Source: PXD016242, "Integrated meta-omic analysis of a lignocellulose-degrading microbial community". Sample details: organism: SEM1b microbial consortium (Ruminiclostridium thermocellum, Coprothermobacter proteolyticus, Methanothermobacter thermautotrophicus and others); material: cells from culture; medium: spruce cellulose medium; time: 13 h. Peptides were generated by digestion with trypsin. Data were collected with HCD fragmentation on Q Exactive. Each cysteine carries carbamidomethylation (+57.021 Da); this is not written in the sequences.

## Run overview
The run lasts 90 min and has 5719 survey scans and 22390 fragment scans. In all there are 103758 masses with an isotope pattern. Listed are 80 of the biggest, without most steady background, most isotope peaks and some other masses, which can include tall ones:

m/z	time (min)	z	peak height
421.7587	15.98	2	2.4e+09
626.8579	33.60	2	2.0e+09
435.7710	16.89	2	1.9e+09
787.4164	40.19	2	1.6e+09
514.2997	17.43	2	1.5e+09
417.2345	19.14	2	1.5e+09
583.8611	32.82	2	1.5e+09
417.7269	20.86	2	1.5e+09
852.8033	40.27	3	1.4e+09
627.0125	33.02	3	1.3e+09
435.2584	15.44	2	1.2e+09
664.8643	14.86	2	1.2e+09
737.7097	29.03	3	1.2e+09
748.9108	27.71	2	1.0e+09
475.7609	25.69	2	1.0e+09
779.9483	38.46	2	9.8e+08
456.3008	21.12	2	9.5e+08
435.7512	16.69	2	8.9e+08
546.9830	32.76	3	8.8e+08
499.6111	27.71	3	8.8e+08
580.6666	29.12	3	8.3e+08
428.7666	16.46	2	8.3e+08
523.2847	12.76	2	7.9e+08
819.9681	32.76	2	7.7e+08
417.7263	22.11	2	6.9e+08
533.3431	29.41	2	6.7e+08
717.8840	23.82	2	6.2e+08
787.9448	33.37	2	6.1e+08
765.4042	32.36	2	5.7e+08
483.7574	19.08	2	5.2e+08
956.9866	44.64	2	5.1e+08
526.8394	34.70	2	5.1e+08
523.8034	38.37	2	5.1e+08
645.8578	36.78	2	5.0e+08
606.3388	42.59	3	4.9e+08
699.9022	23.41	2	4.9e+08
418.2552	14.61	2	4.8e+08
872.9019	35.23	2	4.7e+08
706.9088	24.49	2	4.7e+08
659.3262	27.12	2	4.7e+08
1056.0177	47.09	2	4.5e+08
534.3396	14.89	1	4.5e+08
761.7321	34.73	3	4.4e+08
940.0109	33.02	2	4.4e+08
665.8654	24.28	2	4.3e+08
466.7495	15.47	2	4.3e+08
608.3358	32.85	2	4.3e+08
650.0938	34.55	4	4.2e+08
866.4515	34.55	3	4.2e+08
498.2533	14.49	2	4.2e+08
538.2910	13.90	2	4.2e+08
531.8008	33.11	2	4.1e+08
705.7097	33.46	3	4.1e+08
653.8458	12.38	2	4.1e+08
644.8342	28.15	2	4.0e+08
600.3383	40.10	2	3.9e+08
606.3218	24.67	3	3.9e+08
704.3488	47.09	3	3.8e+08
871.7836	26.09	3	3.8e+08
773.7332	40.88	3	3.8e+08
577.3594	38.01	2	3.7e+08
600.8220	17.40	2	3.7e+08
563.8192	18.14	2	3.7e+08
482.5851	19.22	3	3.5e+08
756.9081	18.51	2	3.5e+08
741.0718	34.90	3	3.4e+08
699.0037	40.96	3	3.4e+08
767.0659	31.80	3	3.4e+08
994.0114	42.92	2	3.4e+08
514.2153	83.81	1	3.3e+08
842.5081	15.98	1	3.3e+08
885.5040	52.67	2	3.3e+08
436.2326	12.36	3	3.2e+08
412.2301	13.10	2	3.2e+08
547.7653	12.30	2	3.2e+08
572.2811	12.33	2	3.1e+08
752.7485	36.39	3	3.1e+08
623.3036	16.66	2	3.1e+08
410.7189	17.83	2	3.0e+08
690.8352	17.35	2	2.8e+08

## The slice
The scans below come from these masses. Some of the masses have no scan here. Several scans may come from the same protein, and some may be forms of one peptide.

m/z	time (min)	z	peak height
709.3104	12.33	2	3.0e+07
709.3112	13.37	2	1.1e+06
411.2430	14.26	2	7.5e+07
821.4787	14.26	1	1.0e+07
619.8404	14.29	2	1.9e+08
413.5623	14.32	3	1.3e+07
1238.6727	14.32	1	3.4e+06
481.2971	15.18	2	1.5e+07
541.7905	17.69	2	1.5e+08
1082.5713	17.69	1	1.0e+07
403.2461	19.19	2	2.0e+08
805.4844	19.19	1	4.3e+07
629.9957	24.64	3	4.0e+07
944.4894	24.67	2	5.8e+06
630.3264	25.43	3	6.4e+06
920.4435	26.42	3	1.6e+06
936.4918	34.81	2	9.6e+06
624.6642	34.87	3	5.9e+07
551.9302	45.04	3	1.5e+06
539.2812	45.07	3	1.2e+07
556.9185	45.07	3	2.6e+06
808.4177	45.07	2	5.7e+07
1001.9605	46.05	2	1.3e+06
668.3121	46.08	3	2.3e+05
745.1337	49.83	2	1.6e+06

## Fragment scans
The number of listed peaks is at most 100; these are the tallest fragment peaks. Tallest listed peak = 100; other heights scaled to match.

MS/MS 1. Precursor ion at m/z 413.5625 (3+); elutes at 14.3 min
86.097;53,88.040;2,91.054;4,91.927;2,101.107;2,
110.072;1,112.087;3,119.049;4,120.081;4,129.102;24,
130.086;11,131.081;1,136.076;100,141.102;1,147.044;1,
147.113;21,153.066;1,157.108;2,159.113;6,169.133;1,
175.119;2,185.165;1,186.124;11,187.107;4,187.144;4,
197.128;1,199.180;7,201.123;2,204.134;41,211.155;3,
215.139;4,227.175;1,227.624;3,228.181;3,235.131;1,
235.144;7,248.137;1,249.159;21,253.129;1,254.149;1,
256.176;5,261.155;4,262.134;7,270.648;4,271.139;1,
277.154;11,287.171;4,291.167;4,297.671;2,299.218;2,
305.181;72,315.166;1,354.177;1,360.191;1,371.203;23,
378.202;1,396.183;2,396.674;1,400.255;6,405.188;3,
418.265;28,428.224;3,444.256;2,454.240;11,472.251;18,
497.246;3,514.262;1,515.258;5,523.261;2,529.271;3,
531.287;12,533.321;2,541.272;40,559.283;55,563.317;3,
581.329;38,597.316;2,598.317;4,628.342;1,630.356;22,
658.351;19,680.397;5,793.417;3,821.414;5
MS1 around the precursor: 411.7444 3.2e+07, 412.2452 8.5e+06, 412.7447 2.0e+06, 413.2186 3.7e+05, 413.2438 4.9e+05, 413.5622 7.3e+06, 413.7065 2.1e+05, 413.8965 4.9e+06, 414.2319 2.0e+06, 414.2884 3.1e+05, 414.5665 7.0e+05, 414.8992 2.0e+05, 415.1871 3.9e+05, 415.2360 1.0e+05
Fragment matches:
m/z 136.076: Y immonium
m/z 305.181: y_3
m/z 559.283: b_5
m/z 86.097: L/I immonium
m/z 204.134: y_2
m/z 541.272: b_5-H2O
m/z 581.329: y_5
m/z 418.265: y_4
m/z 129.102: y_1-H2O
m/z 371.203: b_3
m/z 630.356: a_6
m/z 147.113: y_1
m/z 249.159: YL-CO internal
m/z 658.351: b_6
m/z 472.251: b_4
m/z 531.287: a_5
m/z 130.086: y_1-NH3
m/z 277.154: YL internal
m/z 454.240: b_4-H2O
m/z 186.124: y_2-H2O
m/z 400.255: y_4-H2O
m/z 680.397: y_6
m/z 256.176: b_2
m/z 821.414: b_7
m/z 291.167: y_5^2+
m/z 215.139: LT internal
m/z 120.081: b_2-NH3^2+
m/z 287.171: y_3-H2O
m/z 187.107: y_2-NH3
m/z 187.144: LT-CO internal
m/z 228.181: a_2
m/z 793.417: a_7
m/z 112.087: R-NH3 immonium
m/z 563.317: y_5-H2O
m/z 227.624: b_4-H2O^2+
m/z 88.040: D immonium
m/z 201.123: y_4-NH3^2+
m/z 444.256: a_4
m/z 101.107: K immonium
m/z 197.128: LT-H2O internal
m/z 378.202: YLT internal
m/z 360.191: YLT-H2O internal
m/z 354.177: b_3-NH3
m/z 271.139: b_5-H2O^2+
Putative IDs:
1) RVDTSVYLTGK: near certain
Protein: Basic membrane protein family protein (COPRO5265_0859, B5Y8V0, Coprothermobacter proteolyticus)

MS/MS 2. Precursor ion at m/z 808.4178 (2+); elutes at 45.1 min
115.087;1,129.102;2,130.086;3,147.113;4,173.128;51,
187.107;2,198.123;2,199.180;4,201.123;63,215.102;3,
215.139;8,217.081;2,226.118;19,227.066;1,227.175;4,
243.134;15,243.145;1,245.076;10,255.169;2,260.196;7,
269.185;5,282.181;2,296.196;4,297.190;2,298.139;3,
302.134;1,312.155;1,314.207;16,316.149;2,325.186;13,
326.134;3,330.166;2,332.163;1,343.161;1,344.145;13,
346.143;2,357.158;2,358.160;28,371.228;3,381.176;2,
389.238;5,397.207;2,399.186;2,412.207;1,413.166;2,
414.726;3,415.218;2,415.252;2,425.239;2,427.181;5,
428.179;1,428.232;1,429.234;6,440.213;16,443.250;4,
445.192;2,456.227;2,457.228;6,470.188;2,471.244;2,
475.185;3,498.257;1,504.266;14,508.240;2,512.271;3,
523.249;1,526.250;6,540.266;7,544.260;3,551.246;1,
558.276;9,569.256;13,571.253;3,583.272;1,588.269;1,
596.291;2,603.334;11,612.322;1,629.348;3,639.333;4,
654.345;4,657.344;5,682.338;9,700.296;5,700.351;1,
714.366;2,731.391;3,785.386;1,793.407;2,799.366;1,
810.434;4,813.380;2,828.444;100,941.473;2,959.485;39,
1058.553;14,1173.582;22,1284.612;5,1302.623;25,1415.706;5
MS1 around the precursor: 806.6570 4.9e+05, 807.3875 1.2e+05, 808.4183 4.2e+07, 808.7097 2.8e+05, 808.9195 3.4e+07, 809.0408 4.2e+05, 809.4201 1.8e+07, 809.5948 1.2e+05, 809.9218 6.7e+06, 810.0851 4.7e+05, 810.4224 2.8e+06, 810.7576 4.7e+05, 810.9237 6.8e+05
Fragment matches:
m/z 828.444: y_7
m/z 201.123: b_2
m/z 173.128: a_2
m/z 959.485: y_8
m/z 358.160: IED internal
m/z 1302.623: y_11
m/z 1173.582: y_10
m/z 226.118: PQ internal
m/z 314.207: b_3
m/z 440.213: PQVD internal
m/z 243.134: IE internal
m/z 1058.553: y_9
m/z 504.266: y_4
m/z 569.256: PQVDE internal
m/z 344.145: EDV internal
m/z 325.186: PQV internal
m/z 603.334: y_5
m/z 245.076: ED internal
m/z 558.276: b_5
m/z 682.338: PQVDEL internal
m/z 215.139: IE-CO internal
m/z 260.196: y_2
m/z 540.266: b_5-H2O
m/z 457.228: IEDV internal
m/z 657.344: b_6
m/z 1415.706: y_12
m/z 389.238: y_3
m/z 1284.612: y_11-H2O
m/z 296.196: b_3-H2O
m/z 147.113: y_1
m/z 443.250: b_4
m/z 639.333: b_6-H2O
m/z 227.175: LI internal
m/z 810.434: y_7-H2O
m/z 199.180: LI-CO internal
m/z 326.134: EDV-H2O internal
m/z 371.228: y_3-H2O
m/z 731.391: y_6
m/z 629.348: a_6
m/z 414.726: y_7^2+
m/z 215.102: DV internal
m/z 130.086: y_1-NH3
m/z 475.185: EDVM internal
m/z 941.473: y_8-H2O
m/z 456.227: VMPQ internal
m/z 187.107: DV-CO internal
m/z 714.366: y_6-NH3
m/z 129.102: y_1-H2O
m/z 425.239: b_4-H2O
m/z 357.158: MPQ internal
m/z 471.244: y_8-H2O^2+
m/z 198.123: PQ-CO internal
m/z 346.143: DVM internal
m/z 415.252: a_4
m/z 217.081: ED-CO internal
m/z 227.066: ED-H2O internal
m/z 343.161: QVD internal
Putative IDs:
1) SLIEDVMPQVDELK: near certain
Protein: Basic membrane protein family protein (COPRO5265_0859, B5Y8V0, Coprothermobacter proteolyticus)

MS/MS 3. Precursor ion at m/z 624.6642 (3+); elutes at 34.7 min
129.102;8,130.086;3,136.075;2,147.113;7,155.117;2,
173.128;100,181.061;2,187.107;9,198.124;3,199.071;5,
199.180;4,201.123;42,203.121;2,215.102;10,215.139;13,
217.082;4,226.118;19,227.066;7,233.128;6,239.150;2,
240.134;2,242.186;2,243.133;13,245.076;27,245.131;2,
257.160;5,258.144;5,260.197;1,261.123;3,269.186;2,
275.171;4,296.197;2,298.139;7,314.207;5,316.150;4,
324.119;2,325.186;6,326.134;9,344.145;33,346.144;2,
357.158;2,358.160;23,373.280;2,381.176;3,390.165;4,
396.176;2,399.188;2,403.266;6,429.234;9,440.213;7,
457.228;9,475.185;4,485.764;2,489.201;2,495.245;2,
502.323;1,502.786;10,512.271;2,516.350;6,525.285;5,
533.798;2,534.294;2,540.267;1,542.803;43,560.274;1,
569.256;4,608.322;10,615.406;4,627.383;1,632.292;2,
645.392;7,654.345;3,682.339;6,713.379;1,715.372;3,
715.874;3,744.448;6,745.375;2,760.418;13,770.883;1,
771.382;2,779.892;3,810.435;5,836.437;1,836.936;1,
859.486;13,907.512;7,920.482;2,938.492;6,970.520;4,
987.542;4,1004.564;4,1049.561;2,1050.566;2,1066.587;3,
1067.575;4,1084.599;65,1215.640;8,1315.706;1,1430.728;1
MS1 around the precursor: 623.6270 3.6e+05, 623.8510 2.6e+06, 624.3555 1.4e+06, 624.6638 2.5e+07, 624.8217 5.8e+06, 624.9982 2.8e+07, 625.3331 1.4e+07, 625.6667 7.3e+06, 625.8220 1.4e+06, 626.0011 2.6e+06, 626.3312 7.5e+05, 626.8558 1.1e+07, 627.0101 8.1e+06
Against scan 2, this peptide measures about 256.15 Da heavier. Recurring here: scan 2's b_2, b_3 and y_1. Shifted by that mass: scan 2's y_2 to 516.350 (y_4 here), y_3 to 645.392 (y_5 here), y_4 to 760.418 (y_6 here), y_5 to 859.486 (y_7 here), y_6 to 987.542 (y_8 here).
Fragment matches:
m/z 173.128: a_2
m/z 1084.599: y_9
m/z 542.803: y_9^2+
m/z 201.123: b_2
m/z 344.145: EDV internal
m/z 358.160: IED internal
m/z 226.118: PQ internal
m/z 859.486: y_7
m/z 243.133: IE internal
m/z 760.418: y_6
m/z 215.139: IE-CO internal
m/z 608.322: y_10^2+
m/z 215.102: DV internal
m/z 187.107: DV-CO internal
m/z 457.228: IEDV internal
m/z 326.134: EDV-H2O internal
m/z 1215.640: y_10
m/z 129.102: y_1-H2O
m/z 440.213: PQVD internal
m/z 645.392: y_5
m/z 147.113: y_1
m/z 325.186: PQV internal
m/z 403.266: y_3
m/z 516.350: y_4
m/z 682.339: PQVDEL internal
m/z 258.144: y_2-NH3
m/z 314.207: b_3
m/z 257.160: y_2-H2O
m/z 987.542: y_8
m/z 1067.575: y_9-NH3
m/z 475.185: EDVM internal
m/z 275.171: y_2
m/z 569.256: PQVDE internal
m/z 970.520: y_8-NH3
m/z 715.874: y_12^2+ isotope
m/z 779.892: y_13^2+
m/z 130.086: y_1-NH3
m/z 715.372: y_12^2+
m/z 1066.587: y_9-H2O
m/z 198.124: PQ-CO internal
m/z 357.158: MPQ internal
m/z 534.294: y_9-NH3^2+
m/z 533.798: y_9-H2O^2+
m/z 485.764: y_8-NH3^2+
m/z 242.186: LK internal
m/z 346.144: DVM internal
m/z 296.197: b_3-H2O
m/z 771.382: y_13-NH3^2+
m/z 836.936: y_14^2+ isotope
m/z 540.267: b_5-H2O
m/z 627.383: y_5-H2O
m/z 836.437: y_14^2+
m/z 770.883: y_13-H2O^2+
Putative IDs:
1) SLIEDVMPQVDELKQK: near certain
Protein: Basic membrane protein family protein (COPRO5265_0859, B5Y8V0, Coprothermobacter proteolyticus)
Another precursor seems to contribute: EDPYELELLK [z=2] - b_2 245.076, y_2 260.197, y_3 373.280, y_4 502.323, y_5 615.406, y_6 744.448, y_7 907.512, y_8 1004.564

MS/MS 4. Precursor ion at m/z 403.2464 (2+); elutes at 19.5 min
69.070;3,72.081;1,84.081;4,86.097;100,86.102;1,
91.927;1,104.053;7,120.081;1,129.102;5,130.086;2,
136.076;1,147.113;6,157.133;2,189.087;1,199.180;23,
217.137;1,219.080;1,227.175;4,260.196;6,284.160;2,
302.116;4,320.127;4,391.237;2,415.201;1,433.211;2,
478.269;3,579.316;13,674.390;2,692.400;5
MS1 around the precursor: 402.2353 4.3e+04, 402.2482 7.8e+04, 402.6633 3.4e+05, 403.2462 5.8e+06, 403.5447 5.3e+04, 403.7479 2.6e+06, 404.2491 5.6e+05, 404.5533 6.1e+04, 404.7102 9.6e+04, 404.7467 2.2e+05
Fragment matches:
m/z 86.097: L/I immonium
m/z 199.180: a_2
m/z 579.316: y_5
m/z 104.053: M immonium
m/z 260.196: y_2
m/z 147.113: y_1
m/z 692.400: y_6
m/z 129.102: y_1-H2O
m/z 227.175: b_2
m/z 302.116: TSM-H2O internal
m/z 84.081: K-NH3 immonium
m/z 320.127: TSM internal
m/z 478.269: y_4
m/z 391.237: y_3
m/z 130.086: y_1-NH3
m/z 433.211: LTSM internal
m/z 674.390: y_6-H2O
m/z 189.087: TS internal
m/z 219.080: SM internal
Putative IDs:
1) ILTSMLK: near certain
Protein: Basic membrane protein family protein (COPRO5265_0859, B5Y8V0, Coprothermobacter proteolyticus)

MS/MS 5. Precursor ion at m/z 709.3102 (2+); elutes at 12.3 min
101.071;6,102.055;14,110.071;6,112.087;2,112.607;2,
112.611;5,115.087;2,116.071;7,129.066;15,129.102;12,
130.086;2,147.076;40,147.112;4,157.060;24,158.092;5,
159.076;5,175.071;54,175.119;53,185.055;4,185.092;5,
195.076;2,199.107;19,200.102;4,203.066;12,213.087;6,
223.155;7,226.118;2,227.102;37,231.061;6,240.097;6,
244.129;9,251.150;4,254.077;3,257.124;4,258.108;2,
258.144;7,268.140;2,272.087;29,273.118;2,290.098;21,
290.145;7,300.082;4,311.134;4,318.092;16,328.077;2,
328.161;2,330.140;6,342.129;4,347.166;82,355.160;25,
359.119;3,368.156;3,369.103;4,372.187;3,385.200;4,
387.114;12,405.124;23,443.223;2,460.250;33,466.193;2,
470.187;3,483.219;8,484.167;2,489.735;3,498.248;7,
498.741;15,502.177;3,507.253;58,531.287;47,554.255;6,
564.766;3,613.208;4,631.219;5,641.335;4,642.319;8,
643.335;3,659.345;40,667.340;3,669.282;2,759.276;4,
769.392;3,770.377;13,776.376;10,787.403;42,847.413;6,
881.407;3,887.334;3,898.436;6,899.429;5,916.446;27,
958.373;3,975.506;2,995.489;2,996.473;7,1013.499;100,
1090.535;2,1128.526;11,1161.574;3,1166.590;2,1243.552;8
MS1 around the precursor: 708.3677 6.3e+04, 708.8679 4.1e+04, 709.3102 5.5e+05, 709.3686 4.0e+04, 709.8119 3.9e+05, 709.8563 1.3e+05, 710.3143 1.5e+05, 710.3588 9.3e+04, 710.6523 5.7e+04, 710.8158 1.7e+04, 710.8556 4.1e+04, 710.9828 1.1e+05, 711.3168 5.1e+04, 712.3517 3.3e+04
Fragment matches:
m/z 1013.499: y_9
m/z 347.166: y_3
m/z 507.253: y_9^2+
m/z 175.071: b_2
m/z 175.119: y_1
m/z 531.287: y_5
m/z 787.403: y_7
m/z 147.076: a_2
m/z 659.345: y_6
m/z 227.102: PE internal
m/z 460.250: y_4
m/z 272.087: b_3-H2O
m/z 916.446: y_8
m/z 355.160: PEQ internal
m/z 157.060: b_2-H2O
m/z 405.124: b_4
m/z 290.098: b_3
m/z 199.107: PE-CO internal
m/z 318.092: SDD internal
m/z 498.741: y_9-NH3^2+
m/z 102.055: E immonium
m/z 770.377: y_7-NH3
m/z 387.114: b_4-H2O
m/z 203.066: SD internal
m/z 1128.526: y_10
m/z 1243.552: y_11
m/z 642.319: y_6-NH3
m/z 483.219: PEQQ internal
m/z 498.248: y_9-H2O^2+
m/z 996.473: y_9-NH3
m/z 290.145: y_2
m/z 554.255: PEQQA internal
m/z 898.436: y_8-H2O
m/z 231.061: DD internal
m/z 330.140: y_3-NH3
m/z 101.071: Q immonium
m/z 213.087: DP internal
m/z 240.097: EQ-H2O internal
m/z 185.092: DP-CO internal
m/z 158.092: y_1-NH3
m/z 631.219: b_6
m/z 185.055: SD-H2O internal
m/z 342.129: DPE internal
m/z 200.102: QA internal
m/z 300.082: SDD-H2O internal
m/z 641.335: y_6-H2O
m/z 257.124: QQ internal
m/z 759.276: b_7
m/z 613.208: b_6-H2O
m/z 385.200: y_7-H2O^2+
m/z 769.392: y_7-H2O
m/z 502.177: b_5
m/z 564.766: y_10^2+
m/z 667.340: PEQQAI internal
m/z 958.373: b_9
m/z 470.187: DPEQ internal
m/z 887.334: b_8
m/z 258.108: EQ internal
m/z 995.489: y_9-H2O
m/z 443.223: y_4-NH3
m/z 328.161: QQA internal
m/z 112.087: R-NH3 immonium
m/z 484.167: b_5-H2O
m/z 273.118: y_2-NH3
Putative IDs:
1) SSDDPEQQAIGDR: very likely
Protein: Basic membrane protein family protein (COPRO5265_0859, B5Y8V0, Coprothermobacter proteolyticus)

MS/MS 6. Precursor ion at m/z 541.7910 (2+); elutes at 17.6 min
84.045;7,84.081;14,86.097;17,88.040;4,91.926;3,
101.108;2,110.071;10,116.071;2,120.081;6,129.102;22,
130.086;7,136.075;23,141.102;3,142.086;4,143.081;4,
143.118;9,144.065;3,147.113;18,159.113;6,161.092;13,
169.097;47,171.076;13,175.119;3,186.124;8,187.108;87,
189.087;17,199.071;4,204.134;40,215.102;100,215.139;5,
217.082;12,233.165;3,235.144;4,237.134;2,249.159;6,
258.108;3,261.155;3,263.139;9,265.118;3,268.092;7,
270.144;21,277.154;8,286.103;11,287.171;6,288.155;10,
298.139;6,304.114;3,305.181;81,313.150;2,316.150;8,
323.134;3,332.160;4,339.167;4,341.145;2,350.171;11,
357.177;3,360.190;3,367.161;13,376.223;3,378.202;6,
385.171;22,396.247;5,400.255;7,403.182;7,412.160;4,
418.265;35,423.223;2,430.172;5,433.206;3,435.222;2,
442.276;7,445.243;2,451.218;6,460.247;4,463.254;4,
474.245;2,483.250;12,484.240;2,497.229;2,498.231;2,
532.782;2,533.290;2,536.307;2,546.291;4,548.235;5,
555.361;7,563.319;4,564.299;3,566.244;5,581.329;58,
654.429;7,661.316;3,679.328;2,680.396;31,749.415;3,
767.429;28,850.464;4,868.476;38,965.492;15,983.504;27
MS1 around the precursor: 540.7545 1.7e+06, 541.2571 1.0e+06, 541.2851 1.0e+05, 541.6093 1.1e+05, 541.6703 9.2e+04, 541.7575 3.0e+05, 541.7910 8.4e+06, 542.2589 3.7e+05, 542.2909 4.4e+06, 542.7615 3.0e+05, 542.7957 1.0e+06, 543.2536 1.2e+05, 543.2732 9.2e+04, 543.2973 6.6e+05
Relative to scan 1, this peptide measures about 156.10 Da lighter. Recurring here: that scan's y_1, y_2, y_3, y_4, y_5 and y_6. Moved by the same mass: scan 1's b_3 to 215.102 (b_2 here), b_4 to 316.150 (b_3 here), b_5 to 403.182 (b_4 here).
Fragment matches:
m/z 215.102: b_2
m/z 187.108: a_2
m/z 305.181: y_3
m/z 581.329: y_5
m/z 204.134: y_2
m/z 868.476: y_8
m/z 418.265: y_4
m/z 680.396: y_6
m/z 767.429: y_7
m/z 983.504: y_9
m/z 136.075: Y immonium
m/z 385.171: b_4-H2O
m/z 129.102: y_1-H2O
m/z 147.113: y_1
m/z 189.087: TS internal
m/z 86.097: L/I immonium
m/z 965.492: y_9-H2O
m/z 84.081: K-NH3 immonium
m/z 171.076: TS-H2O internal
m/z 161.092: TS-CO internal
m/z 483.250: y_9-H2O^2+
m/z 217.082: DT internal
m/z 286.103: DTS-H2O internal
m/z 350.171: SVY internal
m/z 288.155: a_3
m/z 263.139: VY internal
m/z 316.150: b_3
m/z 277.154: YL internal
m/z 186.124: y_2-H2O
m/z 403.182: b_4
m/z 130.086: y_1-NH3
m/z 400.255: y_4-H2O
m/z 378.202: YLT internal
m/z 249.159: YL-CO internal
m/z 451.218: TSVY internal
m/z 298.139: b_3-H2O
m/z 287.171: y_3-H2O
m/z 215.139: LT internal
m/z 563.319: y_5-H2O
m/z 850.464: y_8-H2O
m/z 332.160: SVY-H2O internal
m/z 88.040: D immonium
m/z 463.254: SVYL internal
m/z 199.071: DT-H2O internal
m/z 235.144: VY-CO internal
m/z 360.190: YLT-H2O internal
m/z 564.299: y_5-NH3
m/z 304.114: DTS internal
m/z 749.415: y_7-H2O
m/z 376.223: VYL internal
m/z 484.240: b_5-H2O
m/z 435.222: YLTG internal
m/z 532.782: p-H2O^2+
m/z 101.108: K immonium
Putative IDs:
1) VDTSVYLTGK: near certain
Protein: Basic membrane protein family protein (COPRO5265_0859, B5Y8V0, Coprothermobacter proteolyticus)
Another precursor seems to contribute: EYHVIPLGR [z=2] - y_1 175.119, b_3 430.172, y_4 442.276, y_5 555.361, y_6 654.429

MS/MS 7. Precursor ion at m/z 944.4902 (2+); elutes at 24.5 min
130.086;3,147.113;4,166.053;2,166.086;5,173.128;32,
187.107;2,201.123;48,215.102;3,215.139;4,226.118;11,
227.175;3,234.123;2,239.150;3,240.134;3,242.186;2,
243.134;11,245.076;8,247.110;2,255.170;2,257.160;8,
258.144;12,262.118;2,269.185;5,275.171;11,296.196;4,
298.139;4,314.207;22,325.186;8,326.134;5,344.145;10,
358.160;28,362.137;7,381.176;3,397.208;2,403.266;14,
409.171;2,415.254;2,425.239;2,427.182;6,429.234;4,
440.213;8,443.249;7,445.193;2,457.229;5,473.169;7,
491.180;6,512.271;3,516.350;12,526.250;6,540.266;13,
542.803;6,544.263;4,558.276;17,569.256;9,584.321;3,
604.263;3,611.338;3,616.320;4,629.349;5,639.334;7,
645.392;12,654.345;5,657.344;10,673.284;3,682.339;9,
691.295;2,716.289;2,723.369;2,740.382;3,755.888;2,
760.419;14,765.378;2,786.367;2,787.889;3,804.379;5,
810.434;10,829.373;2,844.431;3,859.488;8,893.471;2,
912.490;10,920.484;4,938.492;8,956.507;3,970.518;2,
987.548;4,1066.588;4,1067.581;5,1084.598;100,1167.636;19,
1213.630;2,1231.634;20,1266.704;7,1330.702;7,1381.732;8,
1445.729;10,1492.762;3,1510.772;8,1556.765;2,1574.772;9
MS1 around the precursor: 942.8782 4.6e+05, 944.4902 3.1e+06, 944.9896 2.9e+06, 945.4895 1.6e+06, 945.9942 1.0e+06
Compared with scan 3, the neutral mass is about 16.00 Da heavier. The peaks in common include that scan's y_3, y_4, y_5, y_6, y_7, y_8, y_9 and y_9^2+. Shifted by that mass, divided by the ion's charge: scan 3's y_10 to 1231.634, y_10^2+ to 616.320, y_12^2+ to 723.369, y_13^2+ to 787.889, y_14^2+ to 844.431.
Fragment matches:
m/z 1084.598: y_9
m/z 201.123: b_2
m/z 173.128: a_2
m/z 358.160: IED internal
m/z 314.207: b_3
m/z 1231.634: y_10
m/z 1167.636: y_10-CH4SO
m/z 558.276: b_5
m/z 760.419: y_6
m/z 403.266: y_3
m/z 540.266: b_5-H2O
m/z 645.392: y_5
m/z 516.350: y_4
m/z 258.144: y_2-NH3
m/z 275.171: y_2
m/z 243.134: IE internal
m/z 226.118: PQ internal
m/z 912.490: p-CH4SO^2+
m/z 1445.729: y_12
m/z 344.145: EDV internal
m/z 657.344: b_6
m/z 1574.772: y_13
m/z 569.256: PQVDE internal
m/z 682.339: PQVDEL internal
m/z 325.186: PQV internal
m/z 859.488: y_7
m/z 440.213: PQVD internal
m/z 257.160: y_2-H2O
m/z 245.076: ED internal
m/z 1381.732: y_12-CH4SO
m/z 1510.772: y_13-CH4SO
m/z 639.334: b_6-H2O
m/z 1330.702: y_11
m/z 1266.704: y_11-CH4SO
m/z 443.249: b_4
m/z 362.137: DVM[Oxidation] internal
m/z 542.803: y_9^2+
m/z 491.180: EDVM[Oxidation] internal
m/z 457.229: IEDV internal
m/z 1067.581: y_9-NH3
m/z 326.134: EDV-H2O internal
m/z 629.349: a_6
m/z 804.379: b_7
m/z 616.320: y_10^2+
m/z 1066.588: y_9-H2O
m/z 296.196: b_3-H2O
m/z 147.113: y_1
m/z 987.548: y_8
m/z 215.139: IE-CO internal
m/z 844.431: y_14^2+
m/z 215.102: DV internal
m/z 584.321: y_10-CH4SO^2+
m/z 227.175: LI internal
m/z 740.382: b_7-CH4SO
m/z 787.889: y_13^2+
m/z 130.086: y_1-NH3
m/z 247.110: VM[Oxidation] internal
m/z 187.107: DV-CO internal
m/z 786.367: b_7-H2O
m/z 1556.765: y_13-H2O
m/z 425.239: b_4-H2O
m/z 723.369: y_12^2+
m/z 1213.630: y_10-H2O
m/z 242.186: LK internal
m/z 755.888: y_13-CH4SO^2+
m/z 970.518: y_8-NH3
m/z 415.254: a_4
Putative IDs:
1) SLIEDVM[Oxidation]PQVDELKQK: near certain
Protein: Basic membrane protein family protein (COPRO5265_0859, B5Y8V0, Coprothermobacter proteolyticus)

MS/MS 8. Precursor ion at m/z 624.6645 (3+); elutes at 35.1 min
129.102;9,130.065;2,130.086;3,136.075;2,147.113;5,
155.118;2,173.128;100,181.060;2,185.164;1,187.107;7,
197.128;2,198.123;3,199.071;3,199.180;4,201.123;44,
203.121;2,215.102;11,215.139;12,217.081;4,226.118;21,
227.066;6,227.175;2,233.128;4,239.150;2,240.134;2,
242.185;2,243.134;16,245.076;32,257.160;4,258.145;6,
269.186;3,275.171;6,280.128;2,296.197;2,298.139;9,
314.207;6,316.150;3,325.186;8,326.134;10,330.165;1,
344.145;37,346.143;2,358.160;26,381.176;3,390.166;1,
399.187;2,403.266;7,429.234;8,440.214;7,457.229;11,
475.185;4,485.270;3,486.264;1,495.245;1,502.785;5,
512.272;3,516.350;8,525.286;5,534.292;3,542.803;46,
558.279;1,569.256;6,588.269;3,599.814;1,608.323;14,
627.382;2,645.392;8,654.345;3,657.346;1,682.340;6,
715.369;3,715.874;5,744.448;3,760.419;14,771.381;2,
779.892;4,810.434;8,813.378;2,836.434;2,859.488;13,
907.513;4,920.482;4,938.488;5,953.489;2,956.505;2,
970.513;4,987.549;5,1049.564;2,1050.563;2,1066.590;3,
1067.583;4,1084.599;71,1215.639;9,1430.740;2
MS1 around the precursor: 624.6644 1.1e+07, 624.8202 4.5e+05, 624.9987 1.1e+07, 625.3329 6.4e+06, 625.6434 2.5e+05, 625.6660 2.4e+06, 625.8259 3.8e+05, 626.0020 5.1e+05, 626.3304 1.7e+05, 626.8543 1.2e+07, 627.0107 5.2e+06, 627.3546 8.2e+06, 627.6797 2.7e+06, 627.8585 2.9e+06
The same precursor as scan 3 and at about the same time. Recurring here: scan 3's y_8, y_9, y_9^2+, y_10, y_10^2+, y_12^2+, y_13^2+ and y_14^2+.
Fragment matches:
m/z 173.128: a_2
m/z 1084.599: y_9
m/z 542.803: y_9^2+
m/z 201.123: b_2
m/z 344.145: EDV internal
m/z 245.076: ED internal
m/z 358.160: IED internal
m/z 226.118: PQ internal
m/z 243.134: IE internal
m/z 760.419: y_6
m/z 608.323: y_10^2+
m/z 859.488: y_7
m/z 215.139: IE-CO internal
m/z 457.229: IEDV internal
m/z 215.102: DV internal
m/z 326.134: EDV-H2O internal
m/z 129.102: y_1-H2O
m/z 1215.639: y_10
m/z 645.392: y_5
m/z 325.186: PQV internal
m/z 516.350: y_4
m/z 440.214: PQVD internal
m/z 187.107: DV-CO internal
m/z 403.266: y_3
m/z 682.340: PQVDEL internal
m/z 258.145: y_2-NH3
m/z 227.066: ED-H2O internal
m/z 314.207: b_3
m/z 275.171: y_2
m/z 569.256: PQVDE internal
m/z 147.113: y_1
m/z 987.549: y_8
m/z 715.874: y_12^2+ isotope
m/z 199.180: LI-CO internal
m/z 779.892: y_13^2+
m/z 257.160: y_2-H2O
m/z 970.513: y_8-NH3
m/z 475.185: EDVM internal
m/z 217.081: ED-CO internal
m/z 715.369: y_12^2+
m/z 198.123: PQ-CO internal
m/z 130.086: y_1-NH3
m/z 534.292: y_9-NH3^2+
m/z 1066.590: y_9-H2O
m/z 485.270: y_8-H2O^2+
m/z 346.143: DVM internal
m/z 227.175: LI internal
m/z 836.434: y_14^2+
m/z 242.185: LK internal
m/z 296.197: b_3-H2O
m/z 627.382: y_5-H2O
m/z 771.381: y_13-NH3^2+
m/z 558.279: b_5
m/z 657.346: b_6
m/z 599.814: y_10-NH3^2+
Putative IDs:
1) SLIEDVMPQVDELKQK: near certain
Protein: Basic membrane protein family protein (COPRO5265_0859, B5Y8V0, Coprothermobacter proteolyticus)

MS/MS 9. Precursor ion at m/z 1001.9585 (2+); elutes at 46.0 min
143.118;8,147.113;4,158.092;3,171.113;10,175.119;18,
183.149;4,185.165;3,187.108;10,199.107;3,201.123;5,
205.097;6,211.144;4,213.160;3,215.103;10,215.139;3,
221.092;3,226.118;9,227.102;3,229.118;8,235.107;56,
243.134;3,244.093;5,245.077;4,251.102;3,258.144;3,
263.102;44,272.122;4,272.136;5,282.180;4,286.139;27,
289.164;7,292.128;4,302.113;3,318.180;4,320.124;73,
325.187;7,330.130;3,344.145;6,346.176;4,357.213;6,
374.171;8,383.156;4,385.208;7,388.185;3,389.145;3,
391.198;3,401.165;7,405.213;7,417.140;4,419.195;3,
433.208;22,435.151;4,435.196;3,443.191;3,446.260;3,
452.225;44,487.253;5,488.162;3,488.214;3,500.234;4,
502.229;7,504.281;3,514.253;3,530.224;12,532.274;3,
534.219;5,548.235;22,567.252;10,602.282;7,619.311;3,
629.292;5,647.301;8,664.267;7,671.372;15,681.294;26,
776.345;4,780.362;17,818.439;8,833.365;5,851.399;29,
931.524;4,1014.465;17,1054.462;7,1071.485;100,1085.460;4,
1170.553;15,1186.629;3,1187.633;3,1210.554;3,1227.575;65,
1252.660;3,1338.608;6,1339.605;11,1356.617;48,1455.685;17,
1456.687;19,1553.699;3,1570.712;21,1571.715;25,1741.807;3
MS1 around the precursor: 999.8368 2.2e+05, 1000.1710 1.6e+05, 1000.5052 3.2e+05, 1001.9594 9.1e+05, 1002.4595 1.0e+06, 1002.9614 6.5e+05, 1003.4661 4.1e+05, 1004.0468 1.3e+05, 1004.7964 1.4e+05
Fragment matches:
m/z 1071.485: y_9
m/z 320.124: b_3
m/z 1227.575: y_11
m/z 235.107: a_2
m/z 1356.617: y_12
m/z 452.225: y_3
m/z 263.102: b_2
m/z 851.399: y_7
m/z 286.139: GLD internal
m/z 681.294: y_5
m/z 1571.715: y_14 isotope
m/z 433.208: b_4
m/z 548.235: b_5
m/z 1570.712: y_14
m/z 1456.687: y_13 isotope
m/z 175.119: y_1
m/z 780.362: y_6
m/z 1455.685: y_13
m/z 1014.465: y_8
m/z 1170.553: y_10
m/z 530.224: b_5-H2O
m/z 1339.605: y_12-H2O isotope
m/z 187.108: DV-CO internal
m/z 171.113: GL internal
m/z 215.103: DV internal
m/z 567.252: y_4
m/z 143.118: GL-CO internal
m/z 647.301: b_6
m/z 229.118: LD internal
m/z 405.213: a_4
m/z 385.208: GLDV internal
m/z 401.165: DVEG internal
m/z 1054.462: y_9-NH3
m/z 664.267: y_5-NH3
m/z 289.164: y_2
m/z 1338.608: y_12-H2O
m/z 344.145: DVE internal
m/z 205.097: FG internal
m/z 833.365: b_8
m/z 201.123: LD-CO internal
m/z 272.136: y_2-NH3
m/z 629.292: b_6-H2O
m/z 292.128: a_3
m/z 318.180: FGL internal
m/z 776.345: b_7
m/z 1210.554: y_11-NH3
m/z 302.113: b_3-H2O
m/z 435.196: y_3-NH3
m/z 1553.699: y_14-NH3
m/z 619.311: a_6
m/z 158.092: y_1-NH3
m/z 391.198: VGYA internal
m/z 221.092: GY internal
Putative IDs:
1) DFGLDVEGVGYAVNDYNR: near certain
Protein: Basic membrane protein family protein (COPRO5265_0859, B5Y8V0, Coprothermobacter proteolyticus)

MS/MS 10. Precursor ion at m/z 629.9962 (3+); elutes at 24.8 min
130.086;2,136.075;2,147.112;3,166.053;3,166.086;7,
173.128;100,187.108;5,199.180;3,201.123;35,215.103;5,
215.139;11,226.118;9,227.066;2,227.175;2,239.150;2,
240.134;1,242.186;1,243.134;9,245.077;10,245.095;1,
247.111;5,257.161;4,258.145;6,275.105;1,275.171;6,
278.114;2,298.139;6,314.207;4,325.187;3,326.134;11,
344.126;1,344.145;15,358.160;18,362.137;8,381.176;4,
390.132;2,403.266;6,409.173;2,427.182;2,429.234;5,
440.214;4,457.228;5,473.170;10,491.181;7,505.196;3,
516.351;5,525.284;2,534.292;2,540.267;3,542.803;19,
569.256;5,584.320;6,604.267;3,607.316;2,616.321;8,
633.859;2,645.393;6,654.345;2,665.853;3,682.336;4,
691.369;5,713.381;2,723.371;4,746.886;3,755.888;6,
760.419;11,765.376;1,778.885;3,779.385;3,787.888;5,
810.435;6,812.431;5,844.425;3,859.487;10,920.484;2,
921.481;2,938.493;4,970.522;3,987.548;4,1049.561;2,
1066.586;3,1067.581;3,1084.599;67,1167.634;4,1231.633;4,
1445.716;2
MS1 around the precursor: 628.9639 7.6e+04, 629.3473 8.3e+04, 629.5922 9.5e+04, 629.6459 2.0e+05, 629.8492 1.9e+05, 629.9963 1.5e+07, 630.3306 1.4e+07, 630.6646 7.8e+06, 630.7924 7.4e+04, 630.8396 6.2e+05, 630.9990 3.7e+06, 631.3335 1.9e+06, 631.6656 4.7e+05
The same neutral mass as scan 7, at another charge and at about the same time. The peaks in common include scan 7's y_9, y_9^2+, y_10, y_10^2+, y_12, y_12^2+, y_13^2+ and y_14^2+.
Fragment matches:
m/z 173.128: a_2
m/z 1084.599: y_9
m/z 201.123: b_2
m/z 542.803: y_9^2+
m/z 358.160: IED internal
m/z 344.145: EDV internal
m/z 215.139: IE-CO internal
m/z 326.134: EDV-H2O internal
m/z 760.419: y_6
m/z 245.077: ED internal
m/z 859.487: y_7
m/z 226.118: PQ internal
m/z 243.134: IE internal
m/z 616.321: y_10^2+
m/z 362.137: DVM[Oxidation] internal
m/z 491.181: EDVM[Oxidation] internal
m/z 403.266: y_3
m/z 584.320: y_10-CH4SO^2+
m/z 275.171: y_2
m/z 258.145: y_2-NH3
m/z 755.888: y_13-CH4SO^2+
m/z 645.393: y_5
m/z 691.369: y_12-CH4SO^2+
m/z 569.256: PQVDE internal
m/z 516.351: y_4
m/z 812.431: y_14-CH4SO^2+
m/z 787.888: y_13^2+
m/z 187.108: DV-CO internal
m/z 215.103: DV internal
m/z 457.228: IEDV internal
m/z 247.111: VM[Oxidation] internal
m/z 314.207: b_3
m/z 1231.633: y_10
m/z 257.161: y_2-H2O
m/z 723.371: y_12^2+
m/z 440.214: PQVD internal
m/z 682.336: PQVDEL internal
m/z 987.548: y_8
m/z 1167.634: y_10-CH4SO
m/z 199.180: LI-CO internal
m/z 844.425: y_14^2+
m/z 665.853: y_11^2+
m/z 779.385: y_13-H2O^2+ isotope
m/z 325.187: PQV internal
m/z 147.112: y_1
m/z 1067.581: y_9-NH3
m/z 778.885: y_13-H2O^2+
m/z 1066.586: y_9-H2O
m/z 970.522: y_8-NH3
m/z 540.267: b_5-H2O
m/z 130.086: y_1-NH3
m/z 227.175: LI internal
m/z 227.066: ED-H2O internal
m/z 607.316: y_10-H2O^2+
m/z 534.292: y_9-NH3^2+
m/z 1445.716: y_12
m/z 633.859: y_11-CH4SO^2+
m/z 245.095: M[Oxidation]P internal
m/z 242.186: LK internal
Putative IDs:
1) SLIEDVM[Oxidation]PQVDELKQK: near certain
Protein: Basic membrane protein family protein (COPRO5265_0859, B5Y8V0, Coprothermobacter proteolyticus)

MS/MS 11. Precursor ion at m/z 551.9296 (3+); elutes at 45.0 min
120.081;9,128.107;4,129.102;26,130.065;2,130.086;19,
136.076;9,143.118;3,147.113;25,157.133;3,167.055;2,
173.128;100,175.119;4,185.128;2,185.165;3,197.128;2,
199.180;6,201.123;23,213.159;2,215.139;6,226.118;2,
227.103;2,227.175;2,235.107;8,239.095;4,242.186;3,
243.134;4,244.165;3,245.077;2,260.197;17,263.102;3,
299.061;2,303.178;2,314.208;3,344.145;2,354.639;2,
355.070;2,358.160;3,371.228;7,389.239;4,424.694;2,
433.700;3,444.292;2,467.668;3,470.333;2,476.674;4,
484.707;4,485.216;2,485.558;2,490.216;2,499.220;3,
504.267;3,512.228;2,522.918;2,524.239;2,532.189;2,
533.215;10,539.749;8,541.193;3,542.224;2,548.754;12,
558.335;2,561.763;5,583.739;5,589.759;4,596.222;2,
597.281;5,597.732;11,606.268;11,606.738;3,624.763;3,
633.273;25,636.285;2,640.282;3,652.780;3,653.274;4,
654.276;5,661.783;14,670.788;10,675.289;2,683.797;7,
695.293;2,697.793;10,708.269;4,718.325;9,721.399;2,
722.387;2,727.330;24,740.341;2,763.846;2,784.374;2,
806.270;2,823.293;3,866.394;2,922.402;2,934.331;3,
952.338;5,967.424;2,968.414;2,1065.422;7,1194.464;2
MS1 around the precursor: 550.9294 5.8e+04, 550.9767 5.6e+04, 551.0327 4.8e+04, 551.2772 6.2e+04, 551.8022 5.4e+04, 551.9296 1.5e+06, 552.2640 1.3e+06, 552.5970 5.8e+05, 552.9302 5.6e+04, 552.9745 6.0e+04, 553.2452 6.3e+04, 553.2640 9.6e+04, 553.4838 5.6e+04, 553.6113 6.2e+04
Relative to scan 2, this peptide measures about 37.95 Da heavier. Recurring here: scan 2's b_2, b_3, y_1, y_2 and y_3. Shifted by that mass, divided by the ion's charge: scan 2's y_7 to 866.394, y_7^2+ to 433.700.
Fragment matches:
m/z 173.128: a_2
m/z 129.102: y_1-H2O
m/z 147.113: y_1
m/z 727.330: y_12^2+
m/z 201.123: b_2
m/z 130.086: y_1-NH3
m/z 260.197: y_2
m/z 661.783: y_11-H2O^2+
m/z 548.754: y_9^2+
m/z 606.268: y_10^2+
m/z 670.788: y_11^2+
m/z 718.325: y_12-H2O^2+
m/z 539.749: y_9-H2O^2+
m/z 371.228: y_3-H2O
m/z 215.139: IE-CO internal
m/z 199.180: LI-CO internal
m/z 243.134: IE internal
m/z 389.239: y_3
m/z 242.186: y_2-H2O
m/z 358.160: IED internal
m/z 433.700: y_7^2+
m/z 499.220: y_8^2+
m/z 314.208: b_3
m/z 490.216: y_8-H2O^2+
m/z 245.077: ED internal
m/z 866.394: y_7
m/z 344.145: EDV internal
m/z 424.694: y_7-H2O^2+
m/z 227.175: LI internal
m/z 522.918: y_13^3+
m/z 226.118: PQ internal
Putative IDs:
1) SLIEDVMPQVDELK, carrying a calcium ion in place of two protons (+37.947 Da) at an undetermined site: very likely
Protein: Basic membrane protein family protein (COPRO5265_0859, B5Y8V0, Coprothermobacter proteolyticus)

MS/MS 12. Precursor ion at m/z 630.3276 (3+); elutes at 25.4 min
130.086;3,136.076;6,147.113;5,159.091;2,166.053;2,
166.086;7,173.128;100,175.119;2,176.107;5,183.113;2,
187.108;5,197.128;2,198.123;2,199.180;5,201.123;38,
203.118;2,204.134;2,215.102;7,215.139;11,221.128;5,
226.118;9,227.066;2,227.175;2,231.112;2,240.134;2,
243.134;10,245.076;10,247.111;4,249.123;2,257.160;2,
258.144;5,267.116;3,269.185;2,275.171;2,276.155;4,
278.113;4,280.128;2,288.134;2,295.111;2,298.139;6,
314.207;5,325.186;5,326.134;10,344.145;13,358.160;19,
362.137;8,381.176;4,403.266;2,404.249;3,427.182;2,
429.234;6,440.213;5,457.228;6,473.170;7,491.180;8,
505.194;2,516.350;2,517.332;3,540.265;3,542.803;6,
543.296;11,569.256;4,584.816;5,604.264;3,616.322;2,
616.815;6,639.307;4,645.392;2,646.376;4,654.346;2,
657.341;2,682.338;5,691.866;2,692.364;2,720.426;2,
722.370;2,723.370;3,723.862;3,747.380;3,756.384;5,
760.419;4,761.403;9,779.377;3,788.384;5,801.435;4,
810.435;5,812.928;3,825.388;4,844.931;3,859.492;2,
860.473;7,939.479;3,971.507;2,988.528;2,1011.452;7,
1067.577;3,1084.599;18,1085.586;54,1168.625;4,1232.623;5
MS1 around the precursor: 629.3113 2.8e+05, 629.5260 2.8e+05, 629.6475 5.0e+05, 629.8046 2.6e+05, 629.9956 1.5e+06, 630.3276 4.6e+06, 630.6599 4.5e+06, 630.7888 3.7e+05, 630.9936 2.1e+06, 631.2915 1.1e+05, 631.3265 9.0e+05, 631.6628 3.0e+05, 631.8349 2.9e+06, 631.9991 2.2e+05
Fragment matches:
m/z 173.128: a_2
m/z 1085.586: y_9
m/z 201.123: b_2
m/z 358.160: IED internal
m/z 344.145: EDV internal
m/z 543.296: y_9^2+
m/z 215.139: IE-CO internal
m/z 243.134: IE internal
m/z 245.076: ED internal
m/z 326.134: EDV-H2O internal
m/z 226.118: PQ internal
m/z 761.403: y_6
m/z 362.137: DVM[Oxidation] internal
m/z 491.180: EDVM[Oxidation] internal
m/z 860.473: y_7
m/z 215.102: DV internal
m/z 457.228: IEDV internal
m/z 616.815: y_10^2+
m/z 258.144: y_2-H2O
m/z 440.213: PQVD internal
m/z 756.384: y_13-CH4SO^2+
m/z 682.338: PQVDEL internal
m/z 1232.623: y_10
m/z 788.384: y_13^2+
m/z 199.180: LI-CO internal
m/z 187.108: DV-CO internal
m/z 584.816: y_10-CH4SO^2+
m/z 314.207: b_3
m/z 147.113: y_1
m/z 325.186: PQV internal
m/z 1168.625: y_10-CH4SO
m/z 276.155: y_2
m/z 646.376: y_5
m/z 569.256: PQVDE internal
m/z 247.111: VM[Oxidation] internal
m/z 812.928: y_14-CH4SO^2+
m/z 404.249: y_3
m/z 1067.577: y_9-H2O
m/z 844.931: y_14^2+
m/z 779.377: y_13-H2O^2+
m/z 723.862: y_12^2+
m/z 517.332: y_4
m/z 130.086: y_1-NH3
m/z 540.265: b_5-H2O
m/z 971.507: y_8-NH3
m/z 227.066: ED-H2O internal
m/z 657.341: b_6
m/z 183.113: b_2-H2O
m/z 227.175: LI internal
m/z 198.123: PQ-CO internal
m/z 692.364: y_12-CH4SO^2+ isotope
m/z 691.866: y_12-CH4SO^2+
m/z 988.528: y_8
Putative IDs:
1) SLIEDVM[Oxidation]PQVDELKQ[Deamidated]K: toss-up
2) SLIEDVM[Oxidation]PQ[Deamidated]VDELKQK: long shot
The site of the modification is ambiguous.
Protein: Basic membrane protein family protein (COPRO5265_0859, B5Y8V0, Coprothermobacter proteolyticus), if the peptide is right

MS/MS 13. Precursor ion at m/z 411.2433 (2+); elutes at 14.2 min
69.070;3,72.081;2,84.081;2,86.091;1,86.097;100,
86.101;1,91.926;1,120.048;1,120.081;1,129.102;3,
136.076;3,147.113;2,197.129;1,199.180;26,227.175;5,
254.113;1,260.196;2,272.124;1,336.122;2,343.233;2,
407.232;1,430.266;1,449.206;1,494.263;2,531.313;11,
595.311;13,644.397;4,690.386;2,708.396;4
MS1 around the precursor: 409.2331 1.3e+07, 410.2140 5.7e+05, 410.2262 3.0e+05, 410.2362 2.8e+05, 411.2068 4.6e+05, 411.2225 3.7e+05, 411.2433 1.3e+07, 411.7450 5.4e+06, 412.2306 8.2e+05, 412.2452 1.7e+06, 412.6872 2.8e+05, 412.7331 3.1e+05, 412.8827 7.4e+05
Against scan 4, this peptide measures about 15.99 Da heavier. The peaks in common include that scan's b_2, y_1 and y_2. Moved by the same mass: scan 4's y_3 to 407.232, y_4 to 494.263, y_5 to 595.311, y_6 to 708.396.
Fragment matches:
m/z 86.097: L/I immonium
m/z 199.180: a_2
m/z 595.311: y_5
m/z 531.313: y_5-CH4SO
m/z 227.175: b_2
m/z 644.397: y_6-CH4SO
m/z 708.396: y_6
m/z 129.102: y_1-H2O
m/z 260.196: y_2
m/z 336.122: TSM[Oxidation] internal
m/z 147.113: y_1
m/z 494.263: y_4
m/z 690.386: y_6-H2O
m/z 343.233: y_3-CH4SO
m/z 84.081: K-NH3 immonium
m/z 407.232: y_3
m/z 430.266: y_4-CH4SO
m/z 449.206: LTSM[Oxidation] internal
Putative IDs:
1) ILTSM[Oxidation]LK: near certain
Protein: Basic membrane protein family protein (COPRO5265_0859, B5Y8V0, Coprothermobacter proteolyticus)

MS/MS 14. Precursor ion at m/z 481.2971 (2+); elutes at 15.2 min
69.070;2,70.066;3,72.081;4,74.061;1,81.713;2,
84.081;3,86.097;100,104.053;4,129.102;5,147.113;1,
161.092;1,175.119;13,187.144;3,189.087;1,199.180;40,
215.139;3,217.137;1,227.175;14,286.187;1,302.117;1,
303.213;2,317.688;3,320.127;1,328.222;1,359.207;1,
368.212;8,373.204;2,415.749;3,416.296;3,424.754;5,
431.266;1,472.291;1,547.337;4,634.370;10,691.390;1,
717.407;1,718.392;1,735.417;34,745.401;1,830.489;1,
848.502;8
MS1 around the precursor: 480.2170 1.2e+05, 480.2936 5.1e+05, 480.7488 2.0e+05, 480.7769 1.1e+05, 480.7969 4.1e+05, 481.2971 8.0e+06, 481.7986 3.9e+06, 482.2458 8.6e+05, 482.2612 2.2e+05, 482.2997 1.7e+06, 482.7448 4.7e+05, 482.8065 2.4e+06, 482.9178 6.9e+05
Relative to scan 4, this peptide measures about 156.10 Da heavier. The peaks in common include scan 4's b_2. Shifted by that mass: that scan's y_1 to 303.213 (y_2 here), y_2 to 416.296 (y_3 here), y_3 to 547.337 (y_4 here), y_4 to 634.370 (y_5 here), y_5 to 735.417 (y_6 here).
Fragment matches:
m/z 86.097: L/I immonium
m/z 199.180: a_2
m/z 735.417: y_6
m/z 227.175: b_2
m/z 175.119: y_1
m/z 634.370: y_5
m/z 368.212: y_6^2+
m/z 848.502: y_7
m/z 424.754: y_7^2+
m/z 104.053: M immonium
m/z 547.337: y_4
m/z 187.144: LT-CO internal
m/z 415.749: y_7-H2O^2+
m/z 416.296: y_3
m/z 84.081: K-NH3 immonium
m/z 215.139: LT internal
m/z 317.688: y_5^2+
m/z 303.213: y_2
m/z 161.092: TS-CO internal
m/z 718.392: y_6-NH3
m/z 74.061: T immonium
m/z 286.187: y_2-NH3
m/z 359.207: y_6-H2O^2+
m/z 472.291: p-H2O^2+
m/z 717.407: y_6-H2O
m/z 302.117: TSM-H2O internal
m/z 320.127: TSM internal
m/z 189.087: TS internal
m/z 830.489: y_7-H2O
m/z 328.222: b_3
Putative IDs:
1) ILTSMLKR: near certain
Protein: Basic membrane protein family protein (COPRO5265_0859, B5Y8V0, Coprothermobacter proteolyticus)

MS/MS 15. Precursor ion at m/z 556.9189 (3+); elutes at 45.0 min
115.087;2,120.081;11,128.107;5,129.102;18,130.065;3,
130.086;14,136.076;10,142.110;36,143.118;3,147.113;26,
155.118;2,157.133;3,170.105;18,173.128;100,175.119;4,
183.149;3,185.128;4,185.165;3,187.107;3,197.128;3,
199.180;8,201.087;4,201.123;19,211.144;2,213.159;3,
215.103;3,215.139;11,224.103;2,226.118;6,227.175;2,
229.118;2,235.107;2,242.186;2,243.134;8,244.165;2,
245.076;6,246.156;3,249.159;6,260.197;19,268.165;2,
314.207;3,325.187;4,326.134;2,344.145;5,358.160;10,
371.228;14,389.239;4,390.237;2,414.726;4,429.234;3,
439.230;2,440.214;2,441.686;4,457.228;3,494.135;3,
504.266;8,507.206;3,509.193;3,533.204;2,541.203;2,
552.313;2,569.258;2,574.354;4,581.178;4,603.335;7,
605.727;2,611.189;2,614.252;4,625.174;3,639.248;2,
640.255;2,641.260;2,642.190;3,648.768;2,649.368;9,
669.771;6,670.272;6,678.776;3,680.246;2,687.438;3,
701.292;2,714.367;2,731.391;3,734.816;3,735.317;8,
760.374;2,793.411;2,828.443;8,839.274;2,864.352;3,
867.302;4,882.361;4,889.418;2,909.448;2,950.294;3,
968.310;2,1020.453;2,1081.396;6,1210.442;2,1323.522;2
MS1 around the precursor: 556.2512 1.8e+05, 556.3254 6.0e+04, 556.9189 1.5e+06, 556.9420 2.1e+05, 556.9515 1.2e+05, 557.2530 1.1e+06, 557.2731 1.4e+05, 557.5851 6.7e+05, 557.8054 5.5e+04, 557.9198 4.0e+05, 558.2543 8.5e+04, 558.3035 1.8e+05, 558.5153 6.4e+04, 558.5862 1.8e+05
Compared with scan 2, the neutral mass is about 52.91 Da heavier. Recurring here: that scan's y_1, y_2, y_3, y_4, y_5, y_6, y_7 and y_7^2+. Shifted by that mass: scan 2's b_5 to 611.189.
Fragment matches:
m/z 173.128: a_2
m/z 147.113: y_1
m/z 260.197: y_2
m/z 201.123: b_2
m/z 129.102: y_1-H2O
m/z 371.228: y_3-H2O
m/z 130.086: y_1-NH3
m/z 215.139: IE-CO internal
m/z 358.160: DEL internal
m/z 504.266: y_4
m/z 828.443: y_7
m/z 199.180: LI-CO internal
m/z 243.134: IE internal
m/z 603.335: y_5
m/z 245.076: DE internal
m/z 226.118: PQ internal
m/z 344.145: VDE internal
m/z 389.239: y_3
m/z 325.187: PQV internal
m/z 414.726: y_7^2+
m/z 731.391: y_6
m/z 457.228: VDEL internal
m/z 187.107: VD-CO internal
m/z 734.816: y_12^2+
m/z 215.103: VD internal
m/z 314.207: b_3
m/z 227.175: LI internal
m/z 714.367: y_6-NH3
m/z 242.186: y_2-H2O
m/z 611.189: b_5
m/z 326.134: VDE-H2O internal
m/z 440.214: PQVD internal
m/z 569.258: PQVDE internal
Putative IDs:
1) SLIEDVMPQVDELK and an iron(III) ion in place of three protons (+52.911 Da), position not fixed by the fragments: very likely
Protein: Basic membrane protein family protein (COPRO5265_0859, B5Y8V0, Coprothermobacter proteolyticus)

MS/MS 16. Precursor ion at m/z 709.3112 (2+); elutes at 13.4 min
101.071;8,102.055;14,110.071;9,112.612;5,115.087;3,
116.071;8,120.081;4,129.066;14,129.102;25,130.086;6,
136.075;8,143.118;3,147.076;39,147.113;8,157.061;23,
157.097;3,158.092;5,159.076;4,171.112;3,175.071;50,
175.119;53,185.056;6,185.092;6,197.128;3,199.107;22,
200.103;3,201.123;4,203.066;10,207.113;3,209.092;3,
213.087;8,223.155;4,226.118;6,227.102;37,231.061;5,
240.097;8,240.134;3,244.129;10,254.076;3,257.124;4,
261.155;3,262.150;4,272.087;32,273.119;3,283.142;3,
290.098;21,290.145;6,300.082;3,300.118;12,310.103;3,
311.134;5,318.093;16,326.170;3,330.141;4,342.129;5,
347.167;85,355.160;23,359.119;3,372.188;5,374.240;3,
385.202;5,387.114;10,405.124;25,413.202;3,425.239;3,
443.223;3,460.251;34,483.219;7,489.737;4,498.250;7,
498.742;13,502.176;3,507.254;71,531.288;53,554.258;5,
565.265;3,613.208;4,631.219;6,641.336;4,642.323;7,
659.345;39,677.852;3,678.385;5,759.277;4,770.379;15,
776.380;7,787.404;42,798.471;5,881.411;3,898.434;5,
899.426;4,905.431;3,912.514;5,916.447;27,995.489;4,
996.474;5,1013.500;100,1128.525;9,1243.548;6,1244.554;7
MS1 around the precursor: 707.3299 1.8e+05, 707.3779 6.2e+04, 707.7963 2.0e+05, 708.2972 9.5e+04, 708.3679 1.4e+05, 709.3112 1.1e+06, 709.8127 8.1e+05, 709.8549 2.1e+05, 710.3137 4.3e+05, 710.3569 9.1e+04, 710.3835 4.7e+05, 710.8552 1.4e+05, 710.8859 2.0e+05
The same precursor as scan 5. Shared peaks include scan 5's y_5, y_6, y_7, y_8, y_9, y_9^2+, y_10 and y_11.
Fragment matches:
m/z 1013.500: y_9
m/z 347.167: y_3
m/z 507.254: y_9^2+
m/z 531.288: y_5
m/z 175.119: y_1
m/z 175.071: b_2
m/z 787.404: y_7
m/z 147.076: a_2
m/z 659.345: y_6
m/z 227.102: PE internal
m/z 460.251: y_4
m/z 272.087: b_3-H2O
m/z 916.447: y_8
m/z 405.124: b_4
m/z 355.160: PEQ internal
m/z 157.061: b_2-H2O
m/z 199.107: PE-CO internal
m/z 290.098: b_3
m/z 318.093: SDD internal
m/z 770.379: y_7-NH3
m/z 102.055: E immonium
m/z 498.742: y_9-NH3^2+
m/z 387.114: b_4-H2O
m/z 203.066: SD internal
m/z 1128.525: y_10
m/z 213.087: DP internal
m/z 101.071: Q immonium
m/z 483.219: PEQQ internal
m/z 642.323: y_6-NH3
m/z 498.250: y_9-H2O^2+
m/z 1244.554: y_11 isotope
m/z 290.145: y_2
m/z 1243.548: y_11
m/z 185.092: DP-CO internal
m/z 185.056: SD-H2O internal
m/z 631.219: b_6
m/z 385.202: y_7-H2O^2+
m/z 231.061: DD internal
m/z 898.434: y_8-H2O
m/z 996.474: y_9-NH3
m/z 554.258: PEQQA internal
m/z 158.092: y_1-NH3
m/z 342.129: DPE internal
m/z 613.208: b_6-H2O
m/z 330.141: y_3-NH3
m/z 257.124: QQ internal
m/z 899.426: y_8-NH3
m/z 759.277: b_7
m/z 995.489: y_9-H2O
m/z 641.336: y_6-H2O
m/z 209.092: PE-H2O internal
m/z 200.103: QA internal
m/z 300.082: SDD-H2O internal
m/z 273.119: y_2-NH3
m/z 443.223: y_4-NH3
m/z 502.176: b_5
m/z 171.112: IG internal
m/z 143.118: IG-CO internal
Putative IDs:
1) SSDDPEQQAIGDR: near certain
Protein: Basic membrane protein family protein (COPRO5265_0859, B5Y8V0, Coprothermobacter proteolyticus)

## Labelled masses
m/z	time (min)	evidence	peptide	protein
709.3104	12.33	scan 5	SSDDPEQQAIGDR	Basic membrane protein family protein (B5Y8V0)
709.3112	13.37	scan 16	SSDDPEQQAIGDR	Basic membrane protein family protein (B5Y8V0)
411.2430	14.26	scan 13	ILTSM[Oxidation]LK	Basic membrane protein family protein (B5Y8V0)
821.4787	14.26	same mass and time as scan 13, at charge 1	ILTSM[Oxidation]LK	Basic membrane protein family protein (B5Y8V0)
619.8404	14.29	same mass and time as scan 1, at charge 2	RVDTSVYLTGK	Basic membrane protein family protein (B5Y8V0)
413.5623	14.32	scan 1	RVDTSVYLTGK	Basic membrane protein family protein (B5Y8V0)
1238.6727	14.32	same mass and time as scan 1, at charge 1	RVDTSVYLTGK	Basic membrane protein family protein (B5Y8V0)
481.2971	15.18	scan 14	ILTSMLKR	Basic membrane protein family protein (B5Y8V0)
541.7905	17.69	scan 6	VDTSVYLTGK	Basic membrane protein family protein (B5Y8V0)
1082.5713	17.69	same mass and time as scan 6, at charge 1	VDTSVYLTGK	Basic membrane protein family protein (B5Y8V0)
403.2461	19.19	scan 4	ILTSMLK	Basic membrane protein family protein (B5Y8V0)
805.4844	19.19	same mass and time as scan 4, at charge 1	ILTSMLK	Basic membrane protein family protein (B5Y8V0)
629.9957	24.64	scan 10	SLIEDVM[Oxidation]PQVDELKQK	Basic membrane protein family protein (B5Y8V0)
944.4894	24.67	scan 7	SLIEDVM[Oxidation]PQVDELKQK	Basic membrane protein family protein (B5Y8V0)
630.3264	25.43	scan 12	SLIEDVM[Oxidation]PQVDELKQ[Deamidated]K (only a guess)	Basic membrane protein family protein (B5Y8V0), if the peptide is right
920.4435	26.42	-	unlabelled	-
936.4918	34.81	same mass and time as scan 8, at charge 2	SLIEDVMPQVDELKQK	Basic membrane protein family protein (B5Y8V0)
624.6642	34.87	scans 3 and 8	SLIEDVMPQVDELKQK	Basic membrane protein family protein (B5Y8V0)
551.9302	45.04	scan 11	SLIEDVMPQVDELK, carrying a calcium ion in place of two protons (+37.947 Da) at an undetermined site	Basic membrane protein family protein (B5Y8V0)
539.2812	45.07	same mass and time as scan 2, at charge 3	SLIEDVMPQVDELK	Basic membrane protein family protein (B5Y8V0)
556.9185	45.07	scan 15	SLIEDVMPQVDELK and an iron(III) ion in place of three protons (+52.911 Da), position not fixed by the fragments	Basic membrane protein family protein (B5Y8V0)
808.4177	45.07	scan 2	SLIEDVMPQVDELK	Basic membrane protein family protein (B5Y8V0)
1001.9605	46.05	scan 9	DFGLDVEGVGYAVNDYNR	Basic membrane protein family protein (B5Y8V0)
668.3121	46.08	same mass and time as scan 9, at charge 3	DFGLDVEGVGYAVNDYNR	Basic membrane protein family protein (B5Y8V0)
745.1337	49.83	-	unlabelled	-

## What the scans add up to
- Scans 1, 2, 3, 4, 5, 6, 7, 8, 9, 10, 11, 13, 14, 15 and 16: 8 peptides of Basic membrane protein family protein (COPRO5265_0859, B5Y8V0, Coprothermobacter proteolyticus). These scans cover residues 286-316 and 329-362 of its 383 residues. Scan 12 may belong here too.